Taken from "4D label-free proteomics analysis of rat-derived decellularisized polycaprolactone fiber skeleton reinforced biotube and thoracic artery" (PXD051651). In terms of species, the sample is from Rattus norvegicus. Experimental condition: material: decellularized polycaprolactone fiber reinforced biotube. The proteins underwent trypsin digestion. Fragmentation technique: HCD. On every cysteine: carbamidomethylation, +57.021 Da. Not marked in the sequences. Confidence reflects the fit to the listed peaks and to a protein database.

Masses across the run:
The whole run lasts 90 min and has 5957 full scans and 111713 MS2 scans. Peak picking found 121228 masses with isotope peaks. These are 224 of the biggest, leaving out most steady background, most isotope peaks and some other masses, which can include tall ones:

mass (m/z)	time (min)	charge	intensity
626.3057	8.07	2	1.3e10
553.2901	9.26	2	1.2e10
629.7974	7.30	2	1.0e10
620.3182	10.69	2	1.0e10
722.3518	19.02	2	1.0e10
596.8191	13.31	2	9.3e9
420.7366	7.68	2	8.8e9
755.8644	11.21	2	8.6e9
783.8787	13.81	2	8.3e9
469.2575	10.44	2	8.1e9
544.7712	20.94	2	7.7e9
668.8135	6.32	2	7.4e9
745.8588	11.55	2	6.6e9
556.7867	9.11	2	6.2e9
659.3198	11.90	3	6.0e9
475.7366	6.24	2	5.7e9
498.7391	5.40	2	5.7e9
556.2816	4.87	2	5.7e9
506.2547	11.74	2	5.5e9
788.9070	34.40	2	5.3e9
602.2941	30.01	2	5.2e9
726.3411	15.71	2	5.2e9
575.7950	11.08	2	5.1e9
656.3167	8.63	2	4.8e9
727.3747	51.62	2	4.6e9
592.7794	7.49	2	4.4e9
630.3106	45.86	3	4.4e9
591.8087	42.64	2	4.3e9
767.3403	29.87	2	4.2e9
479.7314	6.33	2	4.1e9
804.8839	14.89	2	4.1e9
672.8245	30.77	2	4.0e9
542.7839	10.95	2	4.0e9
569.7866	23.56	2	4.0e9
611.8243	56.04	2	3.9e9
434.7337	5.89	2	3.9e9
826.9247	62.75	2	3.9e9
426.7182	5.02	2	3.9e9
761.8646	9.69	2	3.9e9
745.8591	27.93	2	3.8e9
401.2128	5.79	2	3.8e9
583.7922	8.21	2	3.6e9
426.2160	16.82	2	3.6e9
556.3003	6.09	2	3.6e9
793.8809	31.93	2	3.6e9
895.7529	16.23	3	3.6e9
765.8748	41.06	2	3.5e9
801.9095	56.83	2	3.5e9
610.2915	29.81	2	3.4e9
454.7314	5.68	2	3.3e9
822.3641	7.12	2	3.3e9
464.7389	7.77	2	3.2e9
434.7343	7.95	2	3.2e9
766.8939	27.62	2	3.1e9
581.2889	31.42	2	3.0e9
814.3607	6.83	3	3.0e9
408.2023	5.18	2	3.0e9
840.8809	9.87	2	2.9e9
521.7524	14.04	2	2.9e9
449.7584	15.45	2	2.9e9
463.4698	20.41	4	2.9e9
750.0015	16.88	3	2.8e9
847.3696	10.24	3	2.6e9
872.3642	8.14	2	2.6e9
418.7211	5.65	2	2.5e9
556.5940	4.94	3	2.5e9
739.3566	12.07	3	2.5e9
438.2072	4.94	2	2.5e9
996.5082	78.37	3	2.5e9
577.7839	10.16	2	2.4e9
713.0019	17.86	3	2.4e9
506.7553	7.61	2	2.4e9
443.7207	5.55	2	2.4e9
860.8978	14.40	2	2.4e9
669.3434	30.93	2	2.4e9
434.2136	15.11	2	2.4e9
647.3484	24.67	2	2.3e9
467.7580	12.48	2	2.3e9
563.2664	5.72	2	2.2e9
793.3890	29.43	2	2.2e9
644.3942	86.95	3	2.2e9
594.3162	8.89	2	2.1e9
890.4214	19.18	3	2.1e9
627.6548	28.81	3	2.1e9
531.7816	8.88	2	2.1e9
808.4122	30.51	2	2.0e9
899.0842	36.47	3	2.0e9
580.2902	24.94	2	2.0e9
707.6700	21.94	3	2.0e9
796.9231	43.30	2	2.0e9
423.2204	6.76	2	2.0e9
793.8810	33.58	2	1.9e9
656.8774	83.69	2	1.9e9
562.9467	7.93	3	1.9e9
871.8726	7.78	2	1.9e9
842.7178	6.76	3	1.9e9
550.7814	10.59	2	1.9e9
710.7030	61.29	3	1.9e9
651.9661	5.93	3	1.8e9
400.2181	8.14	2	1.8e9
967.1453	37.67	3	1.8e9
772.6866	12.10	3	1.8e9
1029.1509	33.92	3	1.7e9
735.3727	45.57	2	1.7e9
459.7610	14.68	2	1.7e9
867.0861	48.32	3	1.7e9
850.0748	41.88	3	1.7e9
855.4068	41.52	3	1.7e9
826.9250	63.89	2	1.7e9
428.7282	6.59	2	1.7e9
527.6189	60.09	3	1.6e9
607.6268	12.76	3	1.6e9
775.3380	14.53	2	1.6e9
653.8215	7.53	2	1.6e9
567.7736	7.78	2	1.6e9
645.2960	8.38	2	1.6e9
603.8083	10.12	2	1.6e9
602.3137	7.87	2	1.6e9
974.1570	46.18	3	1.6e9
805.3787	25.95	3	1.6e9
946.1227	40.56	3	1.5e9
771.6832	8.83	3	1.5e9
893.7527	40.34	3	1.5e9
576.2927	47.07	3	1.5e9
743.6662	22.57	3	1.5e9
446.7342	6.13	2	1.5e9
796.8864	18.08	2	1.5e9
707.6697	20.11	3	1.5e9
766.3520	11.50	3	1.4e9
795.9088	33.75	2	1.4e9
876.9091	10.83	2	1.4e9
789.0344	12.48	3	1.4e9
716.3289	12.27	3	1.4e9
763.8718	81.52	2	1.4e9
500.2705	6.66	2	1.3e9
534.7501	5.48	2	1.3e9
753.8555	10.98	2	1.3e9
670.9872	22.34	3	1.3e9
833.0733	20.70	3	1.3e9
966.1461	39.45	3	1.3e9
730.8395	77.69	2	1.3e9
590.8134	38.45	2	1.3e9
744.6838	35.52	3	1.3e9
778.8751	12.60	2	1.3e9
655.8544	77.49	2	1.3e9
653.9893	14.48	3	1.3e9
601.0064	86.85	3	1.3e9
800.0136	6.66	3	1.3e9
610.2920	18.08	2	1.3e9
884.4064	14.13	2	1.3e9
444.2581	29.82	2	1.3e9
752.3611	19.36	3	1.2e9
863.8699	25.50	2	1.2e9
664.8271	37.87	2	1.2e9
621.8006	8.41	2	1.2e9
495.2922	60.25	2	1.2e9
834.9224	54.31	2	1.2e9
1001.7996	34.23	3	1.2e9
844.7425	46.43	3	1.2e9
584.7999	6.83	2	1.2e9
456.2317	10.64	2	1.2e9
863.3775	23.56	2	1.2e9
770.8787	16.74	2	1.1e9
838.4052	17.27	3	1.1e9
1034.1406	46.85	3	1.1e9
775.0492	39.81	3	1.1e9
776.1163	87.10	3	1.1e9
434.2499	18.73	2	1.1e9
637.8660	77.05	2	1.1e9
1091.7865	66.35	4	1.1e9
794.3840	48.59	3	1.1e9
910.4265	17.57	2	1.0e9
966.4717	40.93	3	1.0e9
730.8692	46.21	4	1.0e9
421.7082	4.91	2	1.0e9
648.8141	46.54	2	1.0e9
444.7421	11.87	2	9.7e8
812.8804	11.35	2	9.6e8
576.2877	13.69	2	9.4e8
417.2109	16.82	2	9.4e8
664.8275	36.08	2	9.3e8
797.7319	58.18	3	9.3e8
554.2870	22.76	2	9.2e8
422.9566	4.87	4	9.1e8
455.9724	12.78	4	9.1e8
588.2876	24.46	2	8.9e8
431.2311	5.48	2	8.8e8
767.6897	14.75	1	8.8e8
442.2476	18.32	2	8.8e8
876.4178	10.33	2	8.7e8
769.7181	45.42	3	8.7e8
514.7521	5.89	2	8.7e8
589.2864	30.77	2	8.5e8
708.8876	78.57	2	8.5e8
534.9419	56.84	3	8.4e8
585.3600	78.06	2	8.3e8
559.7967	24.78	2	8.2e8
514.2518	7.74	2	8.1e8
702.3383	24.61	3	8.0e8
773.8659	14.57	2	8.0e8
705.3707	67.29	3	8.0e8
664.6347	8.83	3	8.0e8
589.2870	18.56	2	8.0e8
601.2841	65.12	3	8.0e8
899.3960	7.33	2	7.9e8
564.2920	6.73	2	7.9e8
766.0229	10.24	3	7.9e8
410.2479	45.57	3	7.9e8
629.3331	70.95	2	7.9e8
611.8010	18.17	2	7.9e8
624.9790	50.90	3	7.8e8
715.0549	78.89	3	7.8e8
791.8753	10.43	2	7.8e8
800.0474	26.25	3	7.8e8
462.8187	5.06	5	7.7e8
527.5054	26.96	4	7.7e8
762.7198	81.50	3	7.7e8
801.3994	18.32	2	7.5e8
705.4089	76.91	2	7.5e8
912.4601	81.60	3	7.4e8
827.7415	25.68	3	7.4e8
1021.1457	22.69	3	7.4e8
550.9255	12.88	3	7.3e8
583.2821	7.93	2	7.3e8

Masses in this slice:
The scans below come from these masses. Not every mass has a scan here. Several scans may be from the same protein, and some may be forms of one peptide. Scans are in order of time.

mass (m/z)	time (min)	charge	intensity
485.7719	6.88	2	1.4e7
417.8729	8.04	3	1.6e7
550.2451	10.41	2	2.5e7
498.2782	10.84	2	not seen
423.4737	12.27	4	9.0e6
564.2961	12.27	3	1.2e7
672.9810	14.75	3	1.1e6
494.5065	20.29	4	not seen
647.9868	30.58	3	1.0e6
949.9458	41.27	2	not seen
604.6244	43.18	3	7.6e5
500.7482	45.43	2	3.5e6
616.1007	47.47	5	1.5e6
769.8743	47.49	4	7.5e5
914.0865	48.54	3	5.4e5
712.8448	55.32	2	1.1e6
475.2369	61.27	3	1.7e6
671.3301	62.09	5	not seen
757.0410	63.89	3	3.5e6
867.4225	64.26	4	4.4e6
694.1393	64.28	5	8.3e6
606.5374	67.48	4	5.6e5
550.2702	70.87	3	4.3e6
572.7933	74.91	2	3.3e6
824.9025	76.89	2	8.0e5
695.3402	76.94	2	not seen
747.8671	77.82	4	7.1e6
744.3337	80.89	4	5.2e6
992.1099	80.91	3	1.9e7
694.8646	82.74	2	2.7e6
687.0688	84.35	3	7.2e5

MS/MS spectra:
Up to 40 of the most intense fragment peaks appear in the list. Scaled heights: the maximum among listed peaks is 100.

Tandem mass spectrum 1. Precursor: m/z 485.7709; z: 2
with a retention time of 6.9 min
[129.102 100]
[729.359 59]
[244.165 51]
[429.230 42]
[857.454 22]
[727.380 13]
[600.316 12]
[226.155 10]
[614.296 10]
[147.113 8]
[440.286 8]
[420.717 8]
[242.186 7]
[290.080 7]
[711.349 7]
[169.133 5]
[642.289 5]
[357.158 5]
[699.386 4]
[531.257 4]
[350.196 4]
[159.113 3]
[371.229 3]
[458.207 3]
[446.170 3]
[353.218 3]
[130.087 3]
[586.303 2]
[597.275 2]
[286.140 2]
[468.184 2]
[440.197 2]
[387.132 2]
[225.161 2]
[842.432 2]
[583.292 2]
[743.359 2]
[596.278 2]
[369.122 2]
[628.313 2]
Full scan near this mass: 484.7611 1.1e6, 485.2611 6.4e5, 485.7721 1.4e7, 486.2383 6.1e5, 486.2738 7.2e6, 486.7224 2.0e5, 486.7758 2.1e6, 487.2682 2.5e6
Explained peaks:
ion	m/z
y1 +K	147.113
y2 +P	244.165
y4 +PV	440.286
y5 +C	600.316
y6 +E	729.359
y7 +K	857.454
y7 2+	429.230
b2 +IK	242.186
b3 +E	371.229
b4 +C	531.257
b5 +P	628.313
b6 +V	727.380
y1-H2O	129.102
y1-NH3	130.087
y2-H2O	226.155
y5-NH3	583.292
y6-H2O	711.349
y7-NH3 2+	420.717
b2-NH3	225.161
b3-H2O	353.218
a6	699.386
int(EC)	290.080
int(CPV)	357.158
int(ECP-H2O)	369.122
int(ECP)	387.132
Top candidate: IKECPVPK, probability 99%
Protein: NADPH oxidase 2 (Cybb, A0A9K3Y6N7)

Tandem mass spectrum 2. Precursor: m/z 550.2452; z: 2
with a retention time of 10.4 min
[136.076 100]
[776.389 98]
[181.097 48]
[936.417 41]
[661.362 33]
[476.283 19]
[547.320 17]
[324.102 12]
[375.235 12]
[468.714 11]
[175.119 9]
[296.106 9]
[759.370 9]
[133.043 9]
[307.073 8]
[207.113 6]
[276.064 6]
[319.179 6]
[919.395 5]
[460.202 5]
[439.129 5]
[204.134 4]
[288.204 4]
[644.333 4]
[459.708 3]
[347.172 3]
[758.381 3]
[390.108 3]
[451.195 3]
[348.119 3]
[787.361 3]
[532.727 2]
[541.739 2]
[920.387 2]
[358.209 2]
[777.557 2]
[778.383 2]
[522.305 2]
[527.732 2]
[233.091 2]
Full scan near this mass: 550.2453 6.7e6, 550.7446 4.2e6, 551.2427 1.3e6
Explained peaks:
ion	m/z
y1 +R	175.119
y2 +L	288.204
y3 +S	375.235
y4 +T	476.283
y5 +A	547.320
y6 +N	661.362
y7 +D	776.389
y8 +C	936.417
y8 2+	468.714
b2 +YC	324.102
b3 +D	439.129
y3-NH3	358.209
y6-NH3	644.333
y7-H2O	758.381
y7-NH3	759.370
y8-NH3	919.395
y8-H2O 2+	459.708
y8-NH3 2+	460.202
a2	296.106
int(CD)	276.064
int(CDN)	390.108
imm(C(cam))	133.043
imm(Y)	136.076
Top candidate: YCDNATSLR, probability 99%
Protein: NADPH oxidase 2 (Cybb, A0A9K3Y6N7)

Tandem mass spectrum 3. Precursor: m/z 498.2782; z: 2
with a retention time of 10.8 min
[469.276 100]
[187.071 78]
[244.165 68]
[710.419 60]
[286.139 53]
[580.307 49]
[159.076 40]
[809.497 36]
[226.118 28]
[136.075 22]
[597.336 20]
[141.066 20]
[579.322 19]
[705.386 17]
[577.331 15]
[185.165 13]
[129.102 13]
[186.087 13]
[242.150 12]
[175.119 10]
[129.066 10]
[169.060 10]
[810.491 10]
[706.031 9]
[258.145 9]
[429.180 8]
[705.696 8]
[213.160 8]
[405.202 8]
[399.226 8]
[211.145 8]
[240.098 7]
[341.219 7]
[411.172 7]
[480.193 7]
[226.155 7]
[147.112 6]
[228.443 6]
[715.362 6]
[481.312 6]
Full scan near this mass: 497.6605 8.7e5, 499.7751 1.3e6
Explained peaks:
ion	m/z
y1 +K	147.112
y2 +P	244.165
y4 +PQ	469.276
y5 +Q	597.336
y6 +L	710.419
y7 +V	809.497
b2 +GE	187.071
b3 +V	286.139
b4 +L	399.226
y1-H2O	129.102
y2-H2O	226.155
y5-NH3	580.307
b2-H2O	169.060
a2	159.076
a3	258.145
int(VL-CO)	185.165
int(VL)	213.160
int(QP)	226.118
int(LQ)	242.150
int(VLQ)	341.219
Top candidate: GEVLQPQPK, probability 99%
Protein: Catechol-O-methyltransferase domain containing 1 (Comtd1, A0A8I5ZME1)

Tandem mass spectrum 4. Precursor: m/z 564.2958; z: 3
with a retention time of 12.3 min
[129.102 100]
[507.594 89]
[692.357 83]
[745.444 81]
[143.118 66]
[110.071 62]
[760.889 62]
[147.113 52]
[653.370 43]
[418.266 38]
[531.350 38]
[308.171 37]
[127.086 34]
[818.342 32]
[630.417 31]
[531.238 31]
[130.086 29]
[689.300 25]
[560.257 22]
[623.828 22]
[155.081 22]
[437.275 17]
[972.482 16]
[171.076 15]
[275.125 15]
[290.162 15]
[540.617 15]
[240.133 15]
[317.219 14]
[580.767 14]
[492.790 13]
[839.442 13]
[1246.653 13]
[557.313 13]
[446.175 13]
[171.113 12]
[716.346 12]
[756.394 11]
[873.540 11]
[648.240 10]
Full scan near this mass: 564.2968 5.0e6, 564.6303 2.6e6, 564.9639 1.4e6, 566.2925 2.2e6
Explained peaks:
ion	m/z
y1 +K	147.113
y3 +GL	317.219
y4 +T	418.266
y5 +I	531.350
y6 +V	630.417
y7 +D	745.444
y8 +K	873.540
y8 2+	437.275
y11 +DEE	1246.653
y11 2+	623.828
y12 2+ +H	692.357
y13 2+ +H	760.889
y13 3+	507.594
y14 3+ +V	540.617
b2 +AV	171.113
b3 +H	308.171
b5 +HD	560.257
b6 +E	689.300
b7 +E	818.342
b9 2+ +KD	531.238
b10 2+ +V	580.767
b13 2+ +ITG	716.346
y1-H2O	129.102
y1-NH3	130.086
y9-H2O 2+	492.790
y10-H2O 2+	557.313
b3-H2O	290.162
a2	143.118
int(HH)	275.125
imm(H)	110.071
Top candidate: AVHHDEEKDVITGLK, probability 99%
Protein: NADPH oxidase 2 (Cybb, A0A9K3Y6N7)

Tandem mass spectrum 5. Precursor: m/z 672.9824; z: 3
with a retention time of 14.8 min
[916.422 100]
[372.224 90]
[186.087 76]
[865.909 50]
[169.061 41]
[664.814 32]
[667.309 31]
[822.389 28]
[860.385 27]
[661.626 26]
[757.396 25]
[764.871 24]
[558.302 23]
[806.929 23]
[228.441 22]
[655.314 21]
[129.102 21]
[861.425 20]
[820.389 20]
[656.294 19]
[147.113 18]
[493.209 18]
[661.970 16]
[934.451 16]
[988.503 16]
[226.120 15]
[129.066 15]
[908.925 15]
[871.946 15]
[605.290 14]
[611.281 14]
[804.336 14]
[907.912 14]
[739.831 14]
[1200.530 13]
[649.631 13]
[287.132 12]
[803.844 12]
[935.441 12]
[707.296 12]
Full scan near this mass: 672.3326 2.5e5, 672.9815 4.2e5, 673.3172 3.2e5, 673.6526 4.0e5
Explained peaks:
ion	m/z
y1 +K	147.113
y4 +CAD	493.209
y6 +DV	707.296
y7 +L	820.389
y10 +EHN	1200.530
y11 2+ +K	664.814
y13 2+ +SL	764.871
y14 2+ +D	822.389
y15 2+ +S	865.909
y16 2+ +T	916.422
b2 +GQ	186.087
b3 +T	287.132
y1-H2O	129.102
y11-NH3 2+	656.294
y16-NH3 2+	907.912
b2-NH3	169.061
precursor-NH3 3+	667.309
Top candidate: GQTSDSLKEHNLDVCADK, probability 99%
Protein: NADPH oxidase 2 (Cybb, A0A9K3Y6N7)

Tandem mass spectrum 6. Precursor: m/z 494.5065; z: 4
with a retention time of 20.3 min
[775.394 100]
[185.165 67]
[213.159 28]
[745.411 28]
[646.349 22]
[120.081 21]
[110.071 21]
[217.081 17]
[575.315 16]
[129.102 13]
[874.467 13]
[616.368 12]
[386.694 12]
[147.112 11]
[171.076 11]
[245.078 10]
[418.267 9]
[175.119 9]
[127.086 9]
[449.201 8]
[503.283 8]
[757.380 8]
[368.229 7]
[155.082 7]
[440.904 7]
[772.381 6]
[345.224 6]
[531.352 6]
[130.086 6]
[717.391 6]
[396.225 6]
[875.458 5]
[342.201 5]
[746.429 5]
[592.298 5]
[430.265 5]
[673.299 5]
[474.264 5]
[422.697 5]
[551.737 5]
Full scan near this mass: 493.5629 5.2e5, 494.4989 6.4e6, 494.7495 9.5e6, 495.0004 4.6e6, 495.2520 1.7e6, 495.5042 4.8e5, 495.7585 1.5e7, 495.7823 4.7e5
Against scan 4, this peptide measures about 284.13 Da heavier. The peaks in common include scan 4's y1, y4 and y5. Moved by the same mass, divided by the ion's charge: scan 4's b3 to 592.298 (b5 here), b9 2+ to 673.299 (b11 2+ here).
Explained peaks:
ion	m/z
y1 +K	147.112
y4 +TGL	418.267
y5 +I	531.352
b5	592.298
b7 2+ +HD	422.697
b9 2+ +EE	551.737
b11 2+ +KD	673.299
b11 3+	449.201
y1-H2O	129.102
y1-NH3	130.086
imm(H)	110.071
imm(F)	120.081
Top candidate: HFAVHHDEEKDVITGLK, probability 90%
Protein: NADPH oxidase 2 (Cybb, A0A9K3Y6N7)

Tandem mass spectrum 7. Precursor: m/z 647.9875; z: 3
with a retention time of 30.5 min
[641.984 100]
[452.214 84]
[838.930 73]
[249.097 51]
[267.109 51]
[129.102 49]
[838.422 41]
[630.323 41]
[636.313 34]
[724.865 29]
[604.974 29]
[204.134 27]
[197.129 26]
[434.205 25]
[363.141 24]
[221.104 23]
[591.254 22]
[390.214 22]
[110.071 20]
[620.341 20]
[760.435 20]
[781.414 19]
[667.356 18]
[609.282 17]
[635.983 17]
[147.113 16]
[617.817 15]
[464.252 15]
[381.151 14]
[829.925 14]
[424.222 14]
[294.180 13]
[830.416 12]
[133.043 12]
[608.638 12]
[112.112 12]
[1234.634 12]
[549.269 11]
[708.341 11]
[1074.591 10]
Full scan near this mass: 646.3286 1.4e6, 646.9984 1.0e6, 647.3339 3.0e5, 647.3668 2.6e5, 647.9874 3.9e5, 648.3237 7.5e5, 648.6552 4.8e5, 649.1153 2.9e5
Explained peaks:
ion	m/z
y1 +K	147.113
y2 +G	204.134
y3 +W	390.214
y6 +IKE	760.435
y9 +ADK	1074.591
y10 +C	1234.634
y10 2+	617.817
y11 2+ +V	667.356
y12 2+ +D	724.865
y13 2+ +L	781.414
y14 2+ +N	838.422
y15 3+ +H	604.974
b2 +EH	267.109
b3 +N	381.151
b6 +LDV	708.341
y1-H2O	129.102
y5-NH3	630.323
y14-NH3 2+	829.925
b2-H2O	249.097
b3-H2O	363.141
b5-H2O	591.254
precursor-H2O 3+	641.984
imm(H)	110.071
imm(C(cam))	133.043
y14 2+ 13C	838.930
Top candidate: EHNLDVCADKIKEWGK, probability 99%
Protein: NADPH oxidase 2 (Cybb, A0A9K3Y6N7)

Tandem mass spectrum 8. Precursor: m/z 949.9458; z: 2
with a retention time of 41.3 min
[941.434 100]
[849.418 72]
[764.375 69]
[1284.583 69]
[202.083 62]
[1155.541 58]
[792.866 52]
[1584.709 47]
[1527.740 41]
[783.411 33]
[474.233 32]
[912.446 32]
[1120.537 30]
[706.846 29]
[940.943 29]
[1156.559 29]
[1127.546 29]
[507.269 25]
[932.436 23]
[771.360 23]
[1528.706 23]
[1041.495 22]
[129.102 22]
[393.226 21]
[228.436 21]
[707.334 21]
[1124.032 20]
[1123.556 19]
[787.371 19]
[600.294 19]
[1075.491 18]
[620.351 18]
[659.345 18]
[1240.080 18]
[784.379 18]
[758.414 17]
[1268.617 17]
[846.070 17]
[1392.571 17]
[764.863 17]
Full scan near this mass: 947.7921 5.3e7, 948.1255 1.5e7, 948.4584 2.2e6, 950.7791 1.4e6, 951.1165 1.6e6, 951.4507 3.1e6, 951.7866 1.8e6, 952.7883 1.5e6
Explained peaks:
ion	m/z
y3 +FAR	393.226
y4 +N	507.269
y5 +L	620.351
y6 +Y	783.411
y7 +E	912.446
y8 +E	1041.495
y9 +N	1155.541
y10 +E	1284.583
y11 2+ +K	706.846
y13 +GD	1584.709
y13 2+	792.866
y14 2+ +I	849.418
b2 +SN	202.083
precursor-H2O 2+	940.943
precursor-NH3 2+	941.434
Top candidate: SNIGDKENEEYLNFAR, probability 99%
Protein: NADPH oxidase 2 (Cybb, A0A9K3Y6N7)

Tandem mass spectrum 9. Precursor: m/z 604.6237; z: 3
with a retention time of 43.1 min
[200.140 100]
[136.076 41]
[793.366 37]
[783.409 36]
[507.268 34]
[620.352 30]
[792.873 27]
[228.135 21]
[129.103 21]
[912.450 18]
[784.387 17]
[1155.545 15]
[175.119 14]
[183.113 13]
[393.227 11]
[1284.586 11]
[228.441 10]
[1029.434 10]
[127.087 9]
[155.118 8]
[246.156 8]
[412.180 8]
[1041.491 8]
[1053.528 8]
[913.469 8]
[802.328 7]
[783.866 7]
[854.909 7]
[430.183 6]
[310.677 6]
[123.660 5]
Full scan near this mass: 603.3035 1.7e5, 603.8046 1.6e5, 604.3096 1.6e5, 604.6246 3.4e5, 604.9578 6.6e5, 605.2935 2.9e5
Against scan 8, this peptide measures about 87.03 Da lighter. The peaks in common include that scan's y4, y5, y6, y7, y8, y9, y10 and y13 2+.
Explained peaks:
ion	m/z
y1 +R	175.119
y2 +A	246.156
y3 +F	393.227
y4 +N	507.268
y5 +L	620.352
y5 2+	310.677
y6 +Y	783.409
y7 +E	912.450
y8 +E	1041.491
y9 +N	1155.545
y10 +E	1284.586
y13 2+ +GDK	792.873
b2 +NI	228.135
b9	1029.434
b13 2+	783.866
a2	200.140
imm(Y)	136.076
Top candidate: NIGDKENEEYLNFAR, probability 99%
Protein: NADPH oxidase 2 (Cybb, A0A9K3Y6N7)

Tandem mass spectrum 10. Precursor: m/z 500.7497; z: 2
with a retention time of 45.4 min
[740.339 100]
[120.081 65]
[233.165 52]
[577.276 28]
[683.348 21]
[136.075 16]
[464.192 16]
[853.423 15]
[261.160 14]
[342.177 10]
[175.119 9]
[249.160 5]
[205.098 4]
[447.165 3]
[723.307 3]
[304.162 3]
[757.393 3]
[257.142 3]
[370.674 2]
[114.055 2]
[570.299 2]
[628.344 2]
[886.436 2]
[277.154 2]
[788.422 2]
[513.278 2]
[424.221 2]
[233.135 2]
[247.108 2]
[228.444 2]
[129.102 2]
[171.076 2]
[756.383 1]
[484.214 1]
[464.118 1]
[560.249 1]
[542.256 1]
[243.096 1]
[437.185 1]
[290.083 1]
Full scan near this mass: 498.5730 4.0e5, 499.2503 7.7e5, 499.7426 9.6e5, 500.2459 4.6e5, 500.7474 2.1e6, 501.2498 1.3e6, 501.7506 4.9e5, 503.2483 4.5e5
Explained peaks:
ion	m/z
y1 +R	175.119
y2 +E	304.162
y3 +C	464.192
y4 +L	577.276
y5 +Y	740.339
y5 2+	370.674
y6 +L	853.423
b2 +FL	261.160
b3 +Y	424.221
y3-NH3	447.165
y4-NH3	560.249
y5-NH3	723.307
a2	233.165
int(LY-CO)	249.160
int(LY)	277.154
int(YLC)	437.185
imm(F)	120.081
imm(Y)	136.075
Top candidate: FLYLCER, probability 99%
Protein: NADPH oxidase 2 (Cybb, A0A9K3Y6N7)

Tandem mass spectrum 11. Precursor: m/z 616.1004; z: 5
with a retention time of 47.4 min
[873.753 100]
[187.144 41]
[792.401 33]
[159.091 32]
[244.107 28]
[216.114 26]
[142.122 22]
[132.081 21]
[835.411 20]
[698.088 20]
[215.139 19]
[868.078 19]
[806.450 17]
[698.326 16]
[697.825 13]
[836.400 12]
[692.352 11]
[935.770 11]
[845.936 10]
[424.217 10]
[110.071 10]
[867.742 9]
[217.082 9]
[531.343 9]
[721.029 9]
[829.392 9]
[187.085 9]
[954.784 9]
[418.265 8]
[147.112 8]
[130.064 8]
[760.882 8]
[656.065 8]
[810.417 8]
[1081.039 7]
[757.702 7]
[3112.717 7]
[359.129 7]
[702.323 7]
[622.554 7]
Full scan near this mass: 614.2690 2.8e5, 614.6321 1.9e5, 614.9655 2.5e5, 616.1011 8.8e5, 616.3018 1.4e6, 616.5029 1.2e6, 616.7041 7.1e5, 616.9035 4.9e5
Relative to scan 6, the neutral mass is about 1101.47 Da heavier. Recurring here: that scan's y1, y4 and y5.
Explained peaks:
ion	m/z
y1 +K	147.112
y4 +TGL	418.265
y5 +I	531.343
y12 2+	692.352
y13 2+ +H	760.882
y14 2+ +V	810.417
y15 2+ +A	845.936
y21 3+	792.401
y22 3+ +E	835.411
y23 3+ +D	873.753
y24 3+ +W	935.770
y25 3+ +G	954.784
b2 +LT	215.139
b6	702.323
a2	187.144
int(GW-CO)	216.114
int(ES)	217.082
int(GW)	244.107
imm(H)	110.071
imm(W)	159.091
Top candidate: LTGWDESQANHFAVHHDEEKDVITGLK, probability 90%
Protein: NADPH oxidase 2 (Cybb, A0A9K3Y6N7)

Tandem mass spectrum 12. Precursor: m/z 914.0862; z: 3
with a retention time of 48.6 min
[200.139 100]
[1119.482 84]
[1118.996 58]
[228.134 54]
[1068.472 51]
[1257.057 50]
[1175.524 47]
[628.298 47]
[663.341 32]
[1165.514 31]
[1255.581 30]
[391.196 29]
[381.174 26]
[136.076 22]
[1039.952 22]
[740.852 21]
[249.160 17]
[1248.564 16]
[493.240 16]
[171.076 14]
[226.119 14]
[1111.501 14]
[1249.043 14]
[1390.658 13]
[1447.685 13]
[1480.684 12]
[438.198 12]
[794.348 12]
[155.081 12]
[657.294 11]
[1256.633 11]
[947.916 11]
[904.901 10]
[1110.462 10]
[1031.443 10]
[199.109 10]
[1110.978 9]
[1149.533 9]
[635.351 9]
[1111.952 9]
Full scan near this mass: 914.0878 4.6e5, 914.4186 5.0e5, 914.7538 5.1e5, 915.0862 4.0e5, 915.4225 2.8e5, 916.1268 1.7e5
Explained peaks:
ion	m/z
y5	657.294
y6 +H	794.348
y9 +FAV	1111.501
y10 +H	1248.564
y17 2+	1039.952
y18 2+ +G	1068.472
y19 2+ +T	1118.996
y20 2+ +L	1175.524
y21 2+ +Y	1257.057
b2 +NI	228.134
b3 +Y	391.196
y7-H2O 2+	438.198
y17-NH3 2+	1031.443
y19-NH3 2+	1110.462
a2	200.139
imm(Y)	136.076
Top candidate: NIYLTGWDESQANHFAVHHDEEK, probability 90%
Protein: NADPH oxidase 2 (Cybb, A0A9K3Y6N7)

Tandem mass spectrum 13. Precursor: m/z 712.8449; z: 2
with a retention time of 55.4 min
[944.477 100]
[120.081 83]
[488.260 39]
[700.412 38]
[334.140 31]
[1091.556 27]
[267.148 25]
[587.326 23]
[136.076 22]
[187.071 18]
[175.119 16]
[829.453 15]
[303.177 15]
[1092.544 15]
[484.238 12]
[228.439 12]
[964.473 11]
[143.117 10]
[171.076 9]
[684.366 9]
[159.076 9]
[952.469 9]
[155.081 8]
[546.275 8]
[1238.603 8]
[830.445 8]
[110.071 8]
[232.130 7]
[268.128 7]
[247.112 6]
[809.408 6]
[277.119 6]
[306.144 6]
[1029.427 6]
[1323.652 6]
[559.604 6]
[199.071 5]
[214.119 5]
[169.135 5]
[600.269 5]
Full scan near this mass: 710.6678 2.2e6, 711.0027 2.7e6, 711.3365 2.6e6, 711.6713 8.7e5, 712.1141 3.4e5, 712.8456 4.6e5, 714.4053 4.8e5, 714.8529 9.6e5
Explained peaks:
ion	m/z
y1 +R	175.119
y2 +Q	303.177
y4 +GQ	488.260
y5 +V	587.326
y6 +L	700.412
y7 +E	829.453
y8 +N(+0.98)	944.477
y9 +F	1091.556
y9 2+	546.275
y10 +F	1238.603
b2 +GE	187.071
b3 +F	334.140
a2	159.076
a3	306.144
int(EF)	277.119
imm(F)	120.081
Top candidate: GEFFN(+0.98)ELVGQQR, probability 99%
Protein: Integrin beta-1 (Itgb1, P49134)

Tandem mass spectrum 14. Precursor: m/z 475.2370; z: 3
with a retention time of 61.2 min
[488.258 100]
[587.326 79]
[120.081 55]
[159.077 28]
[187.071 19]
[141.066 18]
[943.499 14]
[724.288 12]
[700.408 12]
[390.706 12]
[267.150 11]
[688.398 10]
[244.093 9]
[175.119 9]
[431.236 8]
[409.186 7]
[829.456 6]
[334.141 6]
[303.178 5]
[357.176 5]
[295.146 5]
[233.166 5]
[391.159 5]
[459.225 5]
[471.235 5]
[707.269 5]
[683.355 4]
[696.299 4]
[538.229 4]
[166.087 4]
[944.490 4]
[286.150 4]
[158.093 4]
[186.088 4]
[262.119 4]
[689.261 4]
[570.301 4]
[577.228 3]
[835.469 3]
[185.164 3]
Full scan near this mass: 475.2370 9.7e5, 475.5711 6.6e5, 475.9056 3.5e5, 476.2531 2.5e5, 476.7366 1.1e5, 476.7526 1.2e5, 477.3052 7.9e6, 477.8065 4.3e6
Compared with scan 13, this peptide measures about 0.99 Da lighter. Recurring here: scan 13's b2, b3, y1, y2, y4, y5, y6 and y7. Shifted by that mass: scan 13's y8 to 943.499.
Explained peaks:
ion	m/z
y1 +R	175.119
y2 +Q	303.178
y3 +Q	431.236
y4 +G	488.258
y5 +V	587.326
y6 +L	700.408
y7 +E	829.456
y8 +N	943.499
b2 +GE	187.071
b3 +F	334.141
b6 +FNE	724.288
y1-NH3	158.093
y2-NH3	286.150
y4-NH3	471.235
y5-NH3	570.301
b6-NH3	707.269
a2	159.077
a6	696.299
int(GQ)	186.088
int(NE)	244.093
int(FN)	262.119
int(FF-CO)	267.150
int(FF)	295.146
int(NEL)	357.176
int(FNE)	391.159
int(FFN)	409.186
int(EFFN)	538.229
imm(F)	120.081
Top candidate: GEFFNELVGQQR, probability 99%
Protein: Integrin beta-1 (Itgb1, P49134)

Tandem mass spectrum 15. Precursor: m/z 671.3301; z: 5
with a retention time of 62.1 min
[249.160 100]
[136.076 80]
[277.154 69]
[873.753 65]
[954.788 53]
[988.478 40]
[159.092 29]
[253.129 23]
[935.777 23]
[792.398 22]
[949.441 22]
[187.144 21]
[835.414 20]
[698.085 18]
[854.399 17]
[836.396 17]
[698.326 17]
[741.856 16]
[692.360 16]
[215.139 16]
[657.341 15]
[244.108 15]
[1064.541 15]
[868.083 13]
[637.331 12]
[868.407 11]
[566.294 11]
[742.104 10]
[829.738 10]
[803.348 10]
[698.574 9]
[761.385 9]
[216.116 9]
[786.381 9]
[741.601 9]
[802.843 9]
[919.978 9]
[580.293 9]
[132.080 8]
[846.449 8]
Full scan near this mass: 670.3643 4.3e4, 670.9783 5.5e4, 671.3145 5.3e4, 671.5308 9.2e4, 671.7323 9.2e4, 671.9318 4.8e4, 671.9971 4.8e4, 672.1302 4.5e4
Compared with scan 11, the neutral mass is about 276.15 Da heavier. The peaks in common include scan 11's y12 2+, y21 3+, y22 3+, y23 3+, y24 3+ and y25 3+.
Explained peaks:
ion	m/z
y12 2+	692.360
y21 3+	792.398
y22 3+ +E	835.414
y23 3+ +D	873.753
y24 3+ +W	935.777
y25 3+ +G	954.788
y26 3+ +T	988.478
b2 +IY	277.154
a2	249.160
int(LT-CO)	187.144
int(LT)	215.139
int(GW)	244.108
imm(Y)	136.076
imm(W)	159.092
Top candidate: IYLTGWDESQANHFAVHHDEEKDVITGLK, probability 90%
Protein: NADPH oxidase 2 (Cybb, A0A9K3Y6N7)

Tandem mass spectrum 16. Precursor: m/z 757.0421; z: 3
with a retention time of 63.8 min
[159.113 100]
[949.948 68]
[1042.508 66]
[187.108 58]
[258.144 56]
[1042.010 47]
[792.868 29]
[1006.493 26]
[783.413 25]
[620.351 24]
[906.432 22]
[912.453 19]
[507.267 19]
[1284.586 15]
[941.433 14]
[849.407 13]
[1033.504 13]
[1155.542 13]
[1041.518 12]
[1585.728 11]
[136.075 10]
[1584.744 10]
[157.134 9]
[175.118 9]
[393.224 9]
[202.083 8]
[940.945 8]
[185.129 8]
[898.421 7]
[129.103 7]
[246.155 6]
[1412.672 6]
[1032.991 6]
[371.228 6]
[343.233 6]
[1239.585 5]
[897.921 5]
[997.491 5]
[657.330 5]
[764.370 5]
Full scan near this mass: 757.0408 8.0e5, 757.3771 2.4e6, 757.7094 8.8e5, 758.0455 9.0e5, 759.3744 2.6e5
Relative to scan 8, this peptide measures about 370.23 Da heavier. Shared peaks include scan 8's y4, y5, y6, y7, y9, y10, y13 2+ and y14 2+.
Explained peaks:
ion	m/z
y1 +R	175.118
y2 +A	246.155
y3 +F	393.224
y4 +N	507.267
y5 +L	620.351
y6 +Y	783.413
y7 +E	912.453
y9 +NE	1155.542
y10 +E	1284.586
y11 +K	1412.672
y13 +GD	1584.744
y13 2+	792.868
y14 2+ +I	849.407
y15 2+ +N	906.432
y16 2+ +S	949.948
y17 2+ +L	1006.493
y18 2+ +A	1042.010
b2 +SV	187.108
b3 +A	258.144
b4 +L	371.228
y15-NH3 2+	897.921
y16-H2O 2+	940.945
y16-NH3 2+	941.433
y17-H2O 2+	997.491
y18-H2O 2+	1032.991
y18-NH3 2+	1033.504
a2	159.113
a4	343.233
int(AL-CO)	157.134
int(AL)	185.129
int(SN)	202.083
imm(Y)	136.075
y15-NH3 2+ 13C	898.421
y18 2+ 13C	1042.508
Top candidate: SVALSNIGDKENEEYLNFAR, probability 99%
Protein: NADPH oxidase 2 (Cybb, A0A9K3Y6N7)

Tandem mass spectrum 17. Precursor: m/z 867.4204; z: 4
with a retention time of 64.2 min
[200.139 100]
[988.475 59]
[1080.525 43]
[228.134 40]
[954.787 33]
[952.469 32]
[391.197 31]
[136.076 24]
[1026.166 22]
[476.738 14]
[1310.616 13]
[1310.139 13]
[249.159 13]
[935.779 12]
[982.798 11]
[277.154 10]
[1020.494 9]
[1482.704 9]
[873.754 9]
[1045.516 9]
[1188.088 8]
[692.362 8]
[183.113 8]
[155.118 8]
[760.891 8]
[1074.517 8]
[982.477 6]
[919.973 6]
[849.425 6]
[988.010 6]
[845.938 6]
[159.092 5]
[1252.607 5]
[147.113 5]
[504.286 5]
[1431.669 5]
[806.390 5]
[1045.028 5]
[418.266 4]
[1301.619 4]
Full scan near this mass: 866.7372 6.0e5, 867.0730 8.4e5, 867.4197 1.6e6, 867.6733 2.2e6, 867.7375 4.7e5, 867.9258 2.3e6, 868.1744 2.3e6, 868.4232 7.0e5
Against scan 15, the neutral mass is about 114.04 Da heavier. Shared peaks include scan 15's y12 2+, y23 3+, y24 3+, y25 3+ and y26 3+. Shifted by that mass: scan 15's b2 to 391.197 (b3 here).
Explained peaks:
ion	m/z
y1 +K	147.113
y4 +TGL	418.266
y12 2+	692.362
y13 2+ +H	760.891
y15 2+ +AV	845.938
y17 2+ +HF	988.010
y18 2+ +N	1045.028
y21 2+ +SQA	1188.088
y22 2+ +E	1252.607
y23 2+ +D	1310.139
y23 3+	873.754
y24 3+ +W	935.779
y25 2+ +G	1431.669
y25 3+	954.787
y26 3+ +T	988.475
y27 3+ +L	1026.166
b2 +NI	228.134
b3 +Y	391.197
b4 +L	504.286
y23-NH3 2+	1301.619
a2	200.139
int(IY-CO)	249.159
int(IY)	277.154
imm(Y)	136.076
imm(W)	159.092
Top candidate: NIYLTGWDESQANHFAVHHDEEKDVITGLK, probability 99%
Protein: NADPH oxidase 2 (Cybb, A0A9K3Y6N7)

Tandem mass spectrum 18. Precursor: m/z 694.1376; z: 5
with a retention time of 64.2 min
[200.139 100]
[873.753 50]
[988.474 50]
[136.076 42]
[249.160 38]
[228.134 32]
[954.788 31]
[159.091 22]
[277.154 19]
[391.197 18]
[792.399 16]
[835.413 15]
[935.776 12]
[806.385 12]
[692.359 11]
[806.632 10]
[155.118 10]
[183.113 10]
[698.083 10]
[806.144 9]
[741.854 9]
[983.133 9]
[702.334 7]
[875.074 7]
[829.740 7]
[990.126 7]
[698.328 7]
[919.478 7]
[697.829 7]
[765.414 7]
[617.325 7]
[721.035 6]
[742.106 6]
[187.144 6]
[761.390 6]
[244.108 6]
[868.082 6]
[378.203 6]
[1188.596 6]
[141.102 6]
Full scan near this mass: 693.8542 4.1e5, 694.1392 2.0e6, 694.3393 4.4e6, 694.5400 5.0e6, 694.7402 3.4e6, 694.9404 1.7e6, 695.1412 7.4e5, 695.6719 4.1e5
The same neutral mass as scan 17, in a different charge state and at about the same time. Shared peaks include scan 17's b2, b3, y12 2+, y23 3+, y24 3+, y25 3+ and y26 3+.
Explained peaks:
ion	m/z
y12 2+	692.359
y16 2+	919.478
y21 3+	792.399
y22 3+ +E	835.413
y23 3+ +D	873.753
y24 3+ +W	935.776
y25 3+ +G	954.788
y26 3+ +T	988.474
b2 +NI	228.134
b3 +Y	391.197
a2	200.139
int(GW)	244.108
int(IY-CO)	249.160
int(IY)	277.154
int(YLT)	378.203
imm(Y)	136.076
imm(W)	159.091
Top candidate: NIYLTGWDESQANHFAVHHDEEKDVITGLK, probability 90%
Protein: NADPH oxidase 2 (Cybb, A0A9K3Y6N7)

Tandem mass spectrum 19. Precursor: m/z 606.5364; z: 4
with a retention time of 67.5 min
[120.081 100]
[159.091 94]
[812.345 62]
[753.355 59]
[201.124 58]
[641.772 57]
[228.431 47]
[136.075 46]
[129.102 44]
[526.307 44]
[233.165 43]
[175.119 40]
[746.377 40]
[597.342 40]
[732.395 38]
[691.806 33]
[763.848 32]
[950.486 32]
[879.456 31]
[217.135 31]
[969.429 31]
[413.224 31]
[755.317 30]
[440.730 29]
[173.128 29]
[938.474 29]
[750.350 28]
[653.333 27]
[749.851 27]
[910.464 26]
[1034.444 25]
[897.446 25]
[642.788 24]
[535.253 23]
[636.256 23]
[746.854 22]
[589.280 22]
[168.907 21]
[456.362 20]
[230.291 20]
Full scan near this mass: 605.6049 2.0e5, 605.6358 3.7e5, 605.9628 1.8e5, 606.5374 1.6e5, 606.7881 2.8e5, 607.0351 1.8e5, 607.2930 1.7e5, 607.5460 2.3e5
Explained peaks: nothing assigned
Top candidate: no confident match

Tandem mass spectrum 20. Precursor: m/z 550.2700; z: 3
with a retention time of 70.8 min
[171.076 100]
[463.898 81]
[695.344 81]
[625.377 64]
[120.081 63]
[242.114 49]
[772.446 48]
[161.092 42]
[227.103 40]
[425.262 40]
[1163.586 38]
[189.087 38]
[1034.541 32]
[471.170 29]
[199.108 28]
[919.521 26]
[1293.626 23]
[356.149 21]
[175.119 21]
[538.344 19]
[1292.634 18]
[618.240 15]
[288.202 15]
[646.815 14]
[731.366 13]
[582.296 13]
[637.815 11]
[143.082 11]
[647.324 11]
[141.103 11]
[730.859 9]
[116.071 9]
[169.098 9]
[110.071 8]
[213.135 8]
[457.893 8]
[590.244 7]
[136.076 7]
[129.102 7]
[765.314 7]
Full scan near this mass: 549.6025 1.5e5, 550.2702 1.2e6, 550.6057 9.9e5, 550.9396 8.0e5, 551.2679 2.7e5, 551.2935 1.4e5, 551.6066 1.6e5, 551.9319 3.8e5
Explained peaks:
ion	m/z
y1 +R	175.119
y2 +I	288.202
y3 +H	425.262
y3 2+	213.135
y4 +I	538.344
y5 +S	625.377
y6 +F	772.446
y7 +F	919.521
y8 +D	1034.541
y9 +E	1163.586
y9 2+	582.296
y10 +E	1292.634
y10 2+	646.815
y11 2+ +P	695.344
y11 3+	463.898
y12 2+ +A	730.859
b2 +TS	189.087
y10-H2O 2+	637.815
b2-H2O	171.076
b3-H2O	242.114
a2	161.092
int(AP-CO)	141.103
int(AP)	169.098
int(PE-CO)	199.108
int(PE)	227.103
int(PEED)	471.170
int(PEEDF)	618.240
int(PEEDFF)	765.314
imm(H)	110.071
imm(F)	120.081
y12 2+ 13C	731.366
Top candidate: TSAPEEDFFSIHIR, probability 99%
Protein: NADPH oxidase 2 (Cybb, A0A9K3Y6N7)

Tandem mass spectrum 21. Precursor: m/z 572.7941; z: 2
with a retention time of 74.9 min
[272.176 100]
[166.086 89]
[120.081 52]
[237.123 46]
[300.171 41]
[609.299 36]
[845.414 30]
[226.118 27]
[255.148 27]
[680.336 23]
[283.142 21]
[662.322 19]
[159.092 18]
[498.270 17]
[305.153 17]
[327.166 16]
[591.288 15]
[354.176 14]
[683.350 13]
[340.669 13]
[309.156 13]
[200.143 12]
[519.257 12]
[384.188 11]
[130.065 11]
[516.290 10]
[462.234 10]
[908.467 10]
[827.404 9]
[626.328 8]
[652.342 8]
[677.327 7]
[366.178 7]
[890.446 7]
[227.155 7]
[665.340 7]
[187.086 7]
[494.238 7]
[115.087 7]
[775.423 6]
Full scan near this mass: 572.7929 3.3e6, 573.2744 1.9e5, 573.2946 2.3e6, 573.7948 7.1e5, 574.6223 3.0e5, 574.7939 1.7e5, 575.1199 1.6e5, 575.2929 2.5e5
Explained peaks:
ion	m/z
y1 +F	166.086
y2 +A	237.123
y4 +PQ	462.234
y5 +G	519.257
y7 +GT	677.327
y9 +PA	845.414
b2 +WL	300.171
b6	626.328
b7 +G	683.350
b9 +PQ	908.467
y9-H2O	827.404
b7-H2O	665.340
b9-H2O	890.446
a2	272.176
int(PQ)	226.118
int(GPQ)	283.142
int(PAGT)	327.166
int(GPQA)	354.176
int(TGPQ)	384.188
imm(F)	120.081
imm(W)	159.092
Top candidate: WLPAGTGPQAF, probability 99%
Protein: Vasodilator-stimulated phosphoprotein (Vasp, F7EWC1)

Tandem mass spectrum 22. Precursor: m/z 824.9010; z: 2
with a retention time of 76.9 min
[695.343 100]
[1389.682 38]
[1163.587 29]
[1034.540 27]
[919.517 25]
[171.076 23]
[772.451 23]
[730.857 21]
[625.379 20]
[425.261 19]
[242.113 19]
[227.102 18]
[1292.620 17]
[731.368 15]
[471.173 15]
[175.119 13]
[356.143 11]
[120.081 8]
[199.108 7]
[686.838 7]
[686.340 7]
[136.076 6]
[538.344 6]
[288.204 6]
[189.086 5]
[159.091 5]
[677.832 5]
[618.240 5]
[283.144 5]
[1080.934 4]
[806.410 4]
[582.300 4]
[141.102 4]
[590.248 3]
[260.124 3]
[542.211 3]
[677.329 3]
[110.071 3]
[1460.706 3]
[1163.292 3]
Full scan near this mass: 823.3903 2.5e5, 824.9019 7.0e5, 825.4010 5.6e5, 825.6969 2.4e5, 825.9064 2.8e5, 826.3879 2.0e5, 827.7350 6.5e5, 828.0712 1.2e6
Same neutral mass as scan 20, at another charge, but 6 min later. The peaks in common include scan 20's y6, y7, y8, y9, y9 2+, y10, y11 2+ and y12 2+.
Explained peaks:
ion	m/z
y1 +R	175.119
y2 +I	288.204
y3 +H	425.261
y4 +I	538.344
y5 +S	625.379
y6 +F	772.451
y7 +F	919.517
y8 +D	1034.540
y9 +E	1163.587
y9 2+	582.300
y10 +E	1292.620
y11 +P	1389.682
y11 2+	695.343
y12 +A	1460.706
y12 2+	730.857
b2 +TS	189.086
b3 +A	260.124
y11-H2O 2+	686.340
y11-NH3 2+	686.838
b2-H2O	171.076
b3-H2O	242.113
int(PE-CO)	199.108
int(PE)	227.102
int(PEE)	356.143
int(PEED)	471.173
int(PEEDF)	618.240
imm(H)	110.071
imm(F)	120.081
Top candidate: TSAPEEDFFSIHIR, probability 99%
Protein: NADPH oxidase 2 (Cybb, A0A9K3Y6N7)

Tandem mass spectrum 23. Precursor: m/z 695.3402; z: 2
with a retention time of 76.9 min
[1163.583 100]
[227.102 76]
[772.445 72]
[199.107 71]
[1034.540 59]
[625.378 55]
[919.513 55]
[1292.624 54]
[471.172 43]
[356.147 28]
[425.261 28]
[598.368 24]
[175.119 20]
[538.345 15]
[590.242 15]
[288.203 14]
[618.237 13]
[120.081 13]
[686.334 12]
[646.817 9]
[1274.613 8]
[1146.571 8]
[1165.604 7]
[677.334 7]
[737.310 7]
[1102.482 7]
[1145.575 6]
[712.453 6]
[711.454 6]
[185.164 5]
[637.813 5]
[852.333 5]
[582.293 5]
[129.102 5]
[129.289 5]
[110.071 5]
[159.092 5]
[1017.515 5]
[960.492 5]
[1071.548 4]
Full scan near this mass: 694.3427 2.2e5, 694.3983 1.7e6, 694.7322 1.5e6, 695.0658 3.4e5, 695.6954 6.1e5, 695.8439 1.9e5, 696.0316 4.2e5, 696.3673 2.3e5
Relative to scan 22, the neutral mass is about 259.12 Da lighter. The peaks in common include scan 22's y4, y5, y6, y7, y8, y9, y9 2+ and y10.
Explained peaks:
ion	m/z
y1 +R	175.119
y2 +I	288.203
y3 +H	425.261
y4 +I	538.345
y5 +S	625.378
y6 +F	772.445
y7 +F	919.513
y8 +D	1034.540
y9 +E	1163.583
y9 2+	582.293
y10 +E	1292.624
y10 2+	646.817
b2 +PE	227.102
b3 +E	356.147
b4 +D	471.172
b5 +F	618.237
b7 +FS	852.333
b9 +IH	1102.482
y8-NH3	1017.515
y9-H2O	1145.575
y10-H2O	1274.613
y10-H2O 2+	637.813
a2	199.107
a5	590.242
precursor-H2O 2+	686.334
imm(H)	110.071
imm(F)	120.081
y9-H2O 13C	1146.571
Top candidate: PEEDFFSIHIR, probability 99%
Protein: NADPH oxidase 2 (Cybb, A0A9K3Y6N7)

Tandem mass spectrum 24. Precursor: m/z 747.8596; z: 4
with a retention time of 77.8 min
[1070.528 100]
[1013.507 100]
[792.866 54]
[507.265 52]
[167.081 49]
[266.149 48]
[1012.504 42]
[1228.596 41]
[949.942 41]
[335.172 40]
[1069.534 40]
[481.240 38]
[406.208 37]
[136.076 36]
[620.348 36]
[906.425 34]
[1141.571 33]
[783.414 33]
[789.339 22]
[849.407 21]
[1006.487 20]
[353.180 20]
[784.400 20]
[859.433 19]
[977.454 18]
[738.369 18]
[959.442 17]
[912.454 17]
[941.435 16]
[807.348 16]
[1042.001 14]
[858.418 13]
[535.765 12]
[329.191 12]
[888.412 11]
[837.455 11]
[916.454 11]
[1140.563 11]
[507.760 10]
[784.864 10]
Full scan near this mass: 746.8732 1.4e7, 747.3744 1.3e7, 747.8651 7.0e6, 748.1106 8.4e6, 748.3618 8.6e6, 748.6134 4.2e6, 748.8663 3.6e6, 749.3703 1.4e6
Against scan 16, this peptide measures about 719.30 Da heavier. Shared peaks include that scan's y5, y6, y7, y13 2+, y14 2+, y16 2+, y17 2+ and y18 2+. Moved by the same mass: scan 16's b2 to 906.425 (b9 here), b3 to 977.454 (b10 here).
Explained peaks:
ion	m/z
y4	507.265
y5 +L	620.348
y6 +Y	783.414
y7 +E	912.454
y13 2+	792.866
y14 2+ +I	849.407
y16 2+ +SN	949.942
y17 2+ +L	1006.487
y18 2+ +A	1042.001
b8	807.348
b9 +V	906.425
b10 +A	977.454
y16-NH3 2+	941.435
b8-H2O	789.339
b9-H2O	888.412
b10-H2O	959.442
imm(Y)	136.076
Top candidate: VGTSDPYSVALSNIGDKENEEYLNFAR, probability 90%
Protein: NADPH oxidase 2 (Cybb, A0A9K3Y6N7)

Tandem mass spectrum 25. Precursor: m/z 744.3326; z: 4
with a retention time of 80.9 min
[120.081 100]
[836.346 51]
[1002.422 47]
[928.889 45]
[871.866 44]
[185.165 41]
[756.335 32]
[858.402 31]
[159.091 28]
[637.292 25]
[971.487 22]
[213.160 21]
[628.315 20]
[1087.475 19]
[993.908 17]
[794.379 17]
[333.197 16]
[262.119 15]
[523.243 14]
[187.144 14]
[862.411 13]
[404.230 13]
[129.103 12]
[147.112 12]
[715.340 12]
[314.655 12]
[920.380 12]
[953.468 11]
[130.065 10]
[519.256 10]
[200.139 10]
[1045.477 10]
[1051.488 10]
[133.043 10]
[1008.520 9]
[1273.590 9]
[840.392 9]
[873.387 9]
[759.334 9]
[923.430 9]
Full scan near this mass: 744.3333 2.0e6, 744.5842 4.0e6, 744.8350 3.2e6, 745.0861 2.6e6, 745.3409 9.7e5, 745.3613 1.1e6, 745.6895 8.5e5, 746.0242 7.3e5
Explained peaks:
ion	m/z
y1 +K	147.112
y2 +W	333.197
y3 +A	404.230
y4 +D	519.256
y6 +FQ	794.379
y7 +E	923.430
y8 +Q	1051.488
y12 2+	756.335
y13 2+ +C	836.346
y14 2+ +A	871.866
y15 2+ +N	928.889
y16 2+ +F	1002.422
y18 2+ +GL	1087.475
b2 +IV	213.160
b8	858.402
b9 +L	971.487
y1-H2O	129.103
y15-NH3 2+	920.380
y16-NH3 2+	993.908
b8-H2O	840.392
b9-H2O	953.468
a2	185.165
int(FN)	262.119
imm(F)	120.081
imm(C(cam))	133.043
imm(W)	159.091
Top candidate: IVGDWTEGLFNACGCDKQEFQDAWK, probability 99%
Protein: NADPH oxidase 2 (Cybb, A0A9K3Y6N7)

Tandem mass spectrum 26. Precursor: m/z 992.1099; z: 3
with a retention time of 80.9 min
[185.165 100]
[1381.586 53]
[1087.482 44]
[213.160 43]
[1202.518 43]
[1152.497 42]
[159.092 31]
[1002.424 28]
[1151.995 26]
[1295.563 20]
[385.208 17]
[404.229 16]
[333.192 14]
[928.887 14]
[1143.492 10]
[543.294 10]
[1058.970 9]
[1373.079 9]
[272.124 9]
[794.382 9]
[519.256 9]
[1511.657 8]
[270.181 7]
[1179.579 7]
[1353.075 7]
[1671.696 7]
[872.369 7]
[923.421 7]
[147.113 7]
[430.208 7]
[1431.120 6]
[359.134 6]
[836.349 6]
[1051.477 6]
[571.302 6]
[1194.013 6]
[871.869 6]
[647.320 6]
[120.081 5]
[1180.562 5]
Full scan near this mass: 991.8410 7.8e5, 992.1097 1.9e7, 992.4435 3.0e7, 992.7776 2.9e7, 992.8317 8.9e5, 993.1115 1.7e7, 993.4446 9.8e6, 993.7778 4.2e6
The same neutral mass as scan 25, at another charge and at about the same time. Recurring here: scan 25's y6, y7, y8, y13 2+, y14 2+, y15 2+, y16 2+ and y18 2+.
Explained peaks:
ion	m/z
y1 +K	147.113
y2 +W	333.192
y3 +A	404.229
y4 +D	519.256
y5 +Q	647.320
y6 +F	794.382
y7 +E	923.421
y8 +Q	1051.477
y9 +K	1179.579
y12 +GCD	1511.657
y13 +C	1671.696
y13 2+	836.349
y14 2+ +A	871.869
y15 2+ +N	928.887
y16 2+ +F	1002.424
y17 2+ +L	1058.970
y18 2+ +G	1087.482
y19 2+ +E	1151.995
y20 2+ +T	1202.518
y21 2+ +W	1295.563
y22 2+ +D	1353.075
y23 2+ +G	1381.586
y24 2+ +V	1431.120
b2 +IV	213.160
b3 +G	270.181
b4 +D	385.208
y19-NH3 2+	1143.492
y20-NH3 2+	1194.013
y23-NH3 2+	1373.079
a2	185.165
int(VGD)	272.124
int(GDW)	359.134
imm(F)	120.081
imm(W)	159.092
y14 2+ 13C	872.369
y19 2+ 13C	1152.497
Top candidate: IVGDWTEGLFNACGCDKQEFQDAWK, probability 99%
Protein: NADPH oxidase 2 (Cybb, A0A9K3Y6N7)

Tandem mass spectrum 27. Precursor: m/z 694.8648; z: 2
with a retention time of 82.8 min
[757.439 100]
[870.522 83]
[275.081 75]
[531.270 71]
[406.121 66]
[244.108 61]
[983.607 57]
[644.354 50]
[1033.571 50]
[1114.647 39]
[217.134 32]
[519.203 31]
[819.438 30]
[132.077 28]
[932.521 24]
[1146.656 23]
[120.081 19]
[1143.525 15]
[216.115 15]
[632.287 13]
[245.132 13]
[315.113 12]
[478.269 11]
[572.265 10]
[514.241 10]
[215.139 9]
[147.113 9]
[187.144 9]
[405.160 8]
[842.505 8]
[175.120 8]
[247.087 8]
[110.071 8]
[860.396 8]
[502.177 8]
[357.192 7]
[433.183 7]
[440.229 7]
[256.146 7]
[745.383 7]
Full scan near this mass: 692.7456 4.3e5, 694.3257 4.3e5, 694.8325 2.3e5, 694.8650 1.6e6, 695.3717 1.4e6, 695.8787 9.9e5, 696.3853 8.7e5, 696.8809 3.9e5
Explained peaks:
ion	m/z
y1 +R	175.120
y4 +PVC	531.270
y5 +L	644.354
y6 +L	757.439
y7 +I	870.522
y8 +L	983.607
y9 +M	1114.647
b2 +NC	275.081
b3 +M	406.121
b4 +L	519.203
b5 +I	632.287
y4-NH3	514.241
b4-NH3	502.177
a2	247.087
int(ML)	245.132
int(CML)	405.160
Top candidate: NCMLILLPVCR, probability 99%
Protein: NADPH oxidase 2 (Cybb, A0A9K3Y6N7)

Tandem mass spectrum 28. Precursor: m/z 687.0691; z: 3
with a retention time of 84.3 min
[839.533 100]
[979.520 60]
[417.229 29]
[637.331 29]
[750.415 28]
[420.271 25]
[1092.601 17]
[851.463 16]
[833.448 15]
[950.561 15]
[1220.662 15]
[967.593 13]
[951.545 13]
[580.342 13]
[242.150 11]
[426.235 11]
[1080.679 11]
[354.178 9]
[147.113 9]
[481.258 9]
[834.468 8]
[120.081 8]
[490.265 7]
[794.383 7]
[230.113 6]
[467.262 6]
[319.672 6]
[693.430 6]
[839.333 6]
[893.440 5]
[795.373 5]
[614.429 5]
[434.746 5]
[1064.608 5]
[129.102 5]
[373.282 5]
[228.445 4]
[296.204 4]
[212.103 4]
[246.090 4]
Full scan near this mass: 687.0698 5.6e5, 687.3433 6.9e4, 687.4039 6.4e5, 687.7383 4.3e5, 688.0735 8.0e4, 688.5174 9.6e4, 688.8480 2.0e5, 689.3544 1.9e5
Explained peaks:
ion	m/z
y1 +K	147.113
y3 +LL	373.282
y5 +QL	614.429
y7 +PQ	839.533
y7 2+	420.271
y8 +Q	967.593
y9 +I	1080.679
b5	637.331
b6 +I	750.415
b7 +T	851.463
b7 2+	426.235
b8 +Q	979.520
b8 2+	490.265
b9 +I	1092.601
b10 +Q	1220.662
y1-H2O	129.102
y8-NH3	950.561
y16-H2O 2+	951.545
b7-H2O	833.448
b7-H2O 2+	417.229
b8-H2O 2+	481.258
a9	1064.608
int(TQ-H2O)	212.103
int(TQ)	230.113
int(QI)	242.150
int(QPQ)	354.178
int(QIQP)	467.262
int(PQQLL)	580.342
int(PQQLLL)	693.430
Top candidate: (+26.02)-LRPEDITQIQPQQLLLK, probability 80%; other, probability 20%
Protein: Integrin beta-1 (Itgb1, P49134), if the peptide is right

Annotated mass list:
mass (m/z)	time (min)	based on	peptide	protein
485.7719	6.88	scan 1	IKECPVPK	Cybb
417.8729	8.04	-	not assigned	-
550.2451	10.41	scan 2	YCDNATSLR	Cybb
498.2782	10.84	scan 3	GEVLQPQPK	Comtd1
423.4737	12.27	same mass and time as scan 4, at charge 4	AVHHDEEKDVITGLK	Cybb
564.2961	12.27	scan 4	AVHHDEEKDVITGLK	Cybb
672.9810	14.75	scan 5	GQTSDSLKEHNLDVCADK	Cybb
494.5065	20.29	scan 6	HFAVHHDEEKDVITGLK	Cybb
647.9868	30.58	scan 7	EHNLDVCADKIKEWGK	Cybb
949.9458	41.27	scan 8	SNIGDKENEEYLNFAR	Cybb
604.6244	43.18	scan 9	NIGDKENEEYLNFAR	Cybb
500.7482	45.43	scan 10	FLYLCER	Cybb
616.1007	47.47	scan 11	LTGWDESQANHFAVHHDEEKDVITGLK	Cybb
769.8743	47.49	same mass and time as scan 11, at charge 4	LTGWDESQANHFAVHHDEEKDVITGLK	Cybb
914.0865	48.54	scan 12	NIYLTGWDESQANHFAVHHDEEK	Cybb
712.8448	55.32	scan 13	GEFFN(+0.98)ELVGQQR	Itgb1
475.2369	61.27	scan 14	GEFFNELVGQQR	Itgb1
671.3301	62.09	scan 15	IYLTGWDESQANHFAVHHDEEKDVITGLK	Cybb
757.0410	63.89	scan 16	SVALSNIGDKENEEYLNFAR	Cybb
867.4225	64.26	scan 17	NIYLTGWDESQANHFAVHHDEEKDVITGLK	Cybb
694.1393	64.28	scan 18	NIYLTGWDESQANHFAVHHDEEKDVITGLK	Cybb
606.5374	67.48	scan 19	not assigned	-
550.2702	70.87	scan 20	TSAPEEDFFSIHIR	Cybb
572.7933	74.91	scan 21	WLPAGTGPQAF	Vasp
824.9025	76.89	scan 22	TSAPEEDFFSIHIR	Cybb
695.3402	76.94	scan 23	PEEDFFSIHIR	Cybb
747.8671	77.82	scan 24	VGTSDPYSVALSNIGDKENEEYLNFAR	Cybb
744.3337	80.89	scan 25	IVGDWTEGLFNACGCDKQEFQDAWK	Cybb
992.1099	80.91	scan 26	IVGDWTEGLFNACGCDKQEFQDAWK	Cybb
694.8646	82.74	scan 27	NCMLILLPVCR	Cybb
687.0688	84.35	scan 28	(+26.02)-LRPEDITQIQPQQLLLK (uncertain)	Itgb1, if the peptide is right

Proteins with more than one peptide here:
- Scans 1, 2, 4, 5, 6, 7, 8, 9, 10, 11, 12, 15, 16, 17, 18, 20, 22, 23, 24, 25, 26 and 27: 19 peptides of NADPH oxidase 2 (Cybb, A0A9K3Y6N7). These scans cover residues 63-73, 131-157, 230-261, 278-284, 343-381, 427-435 and 477-506 of its 570 residues.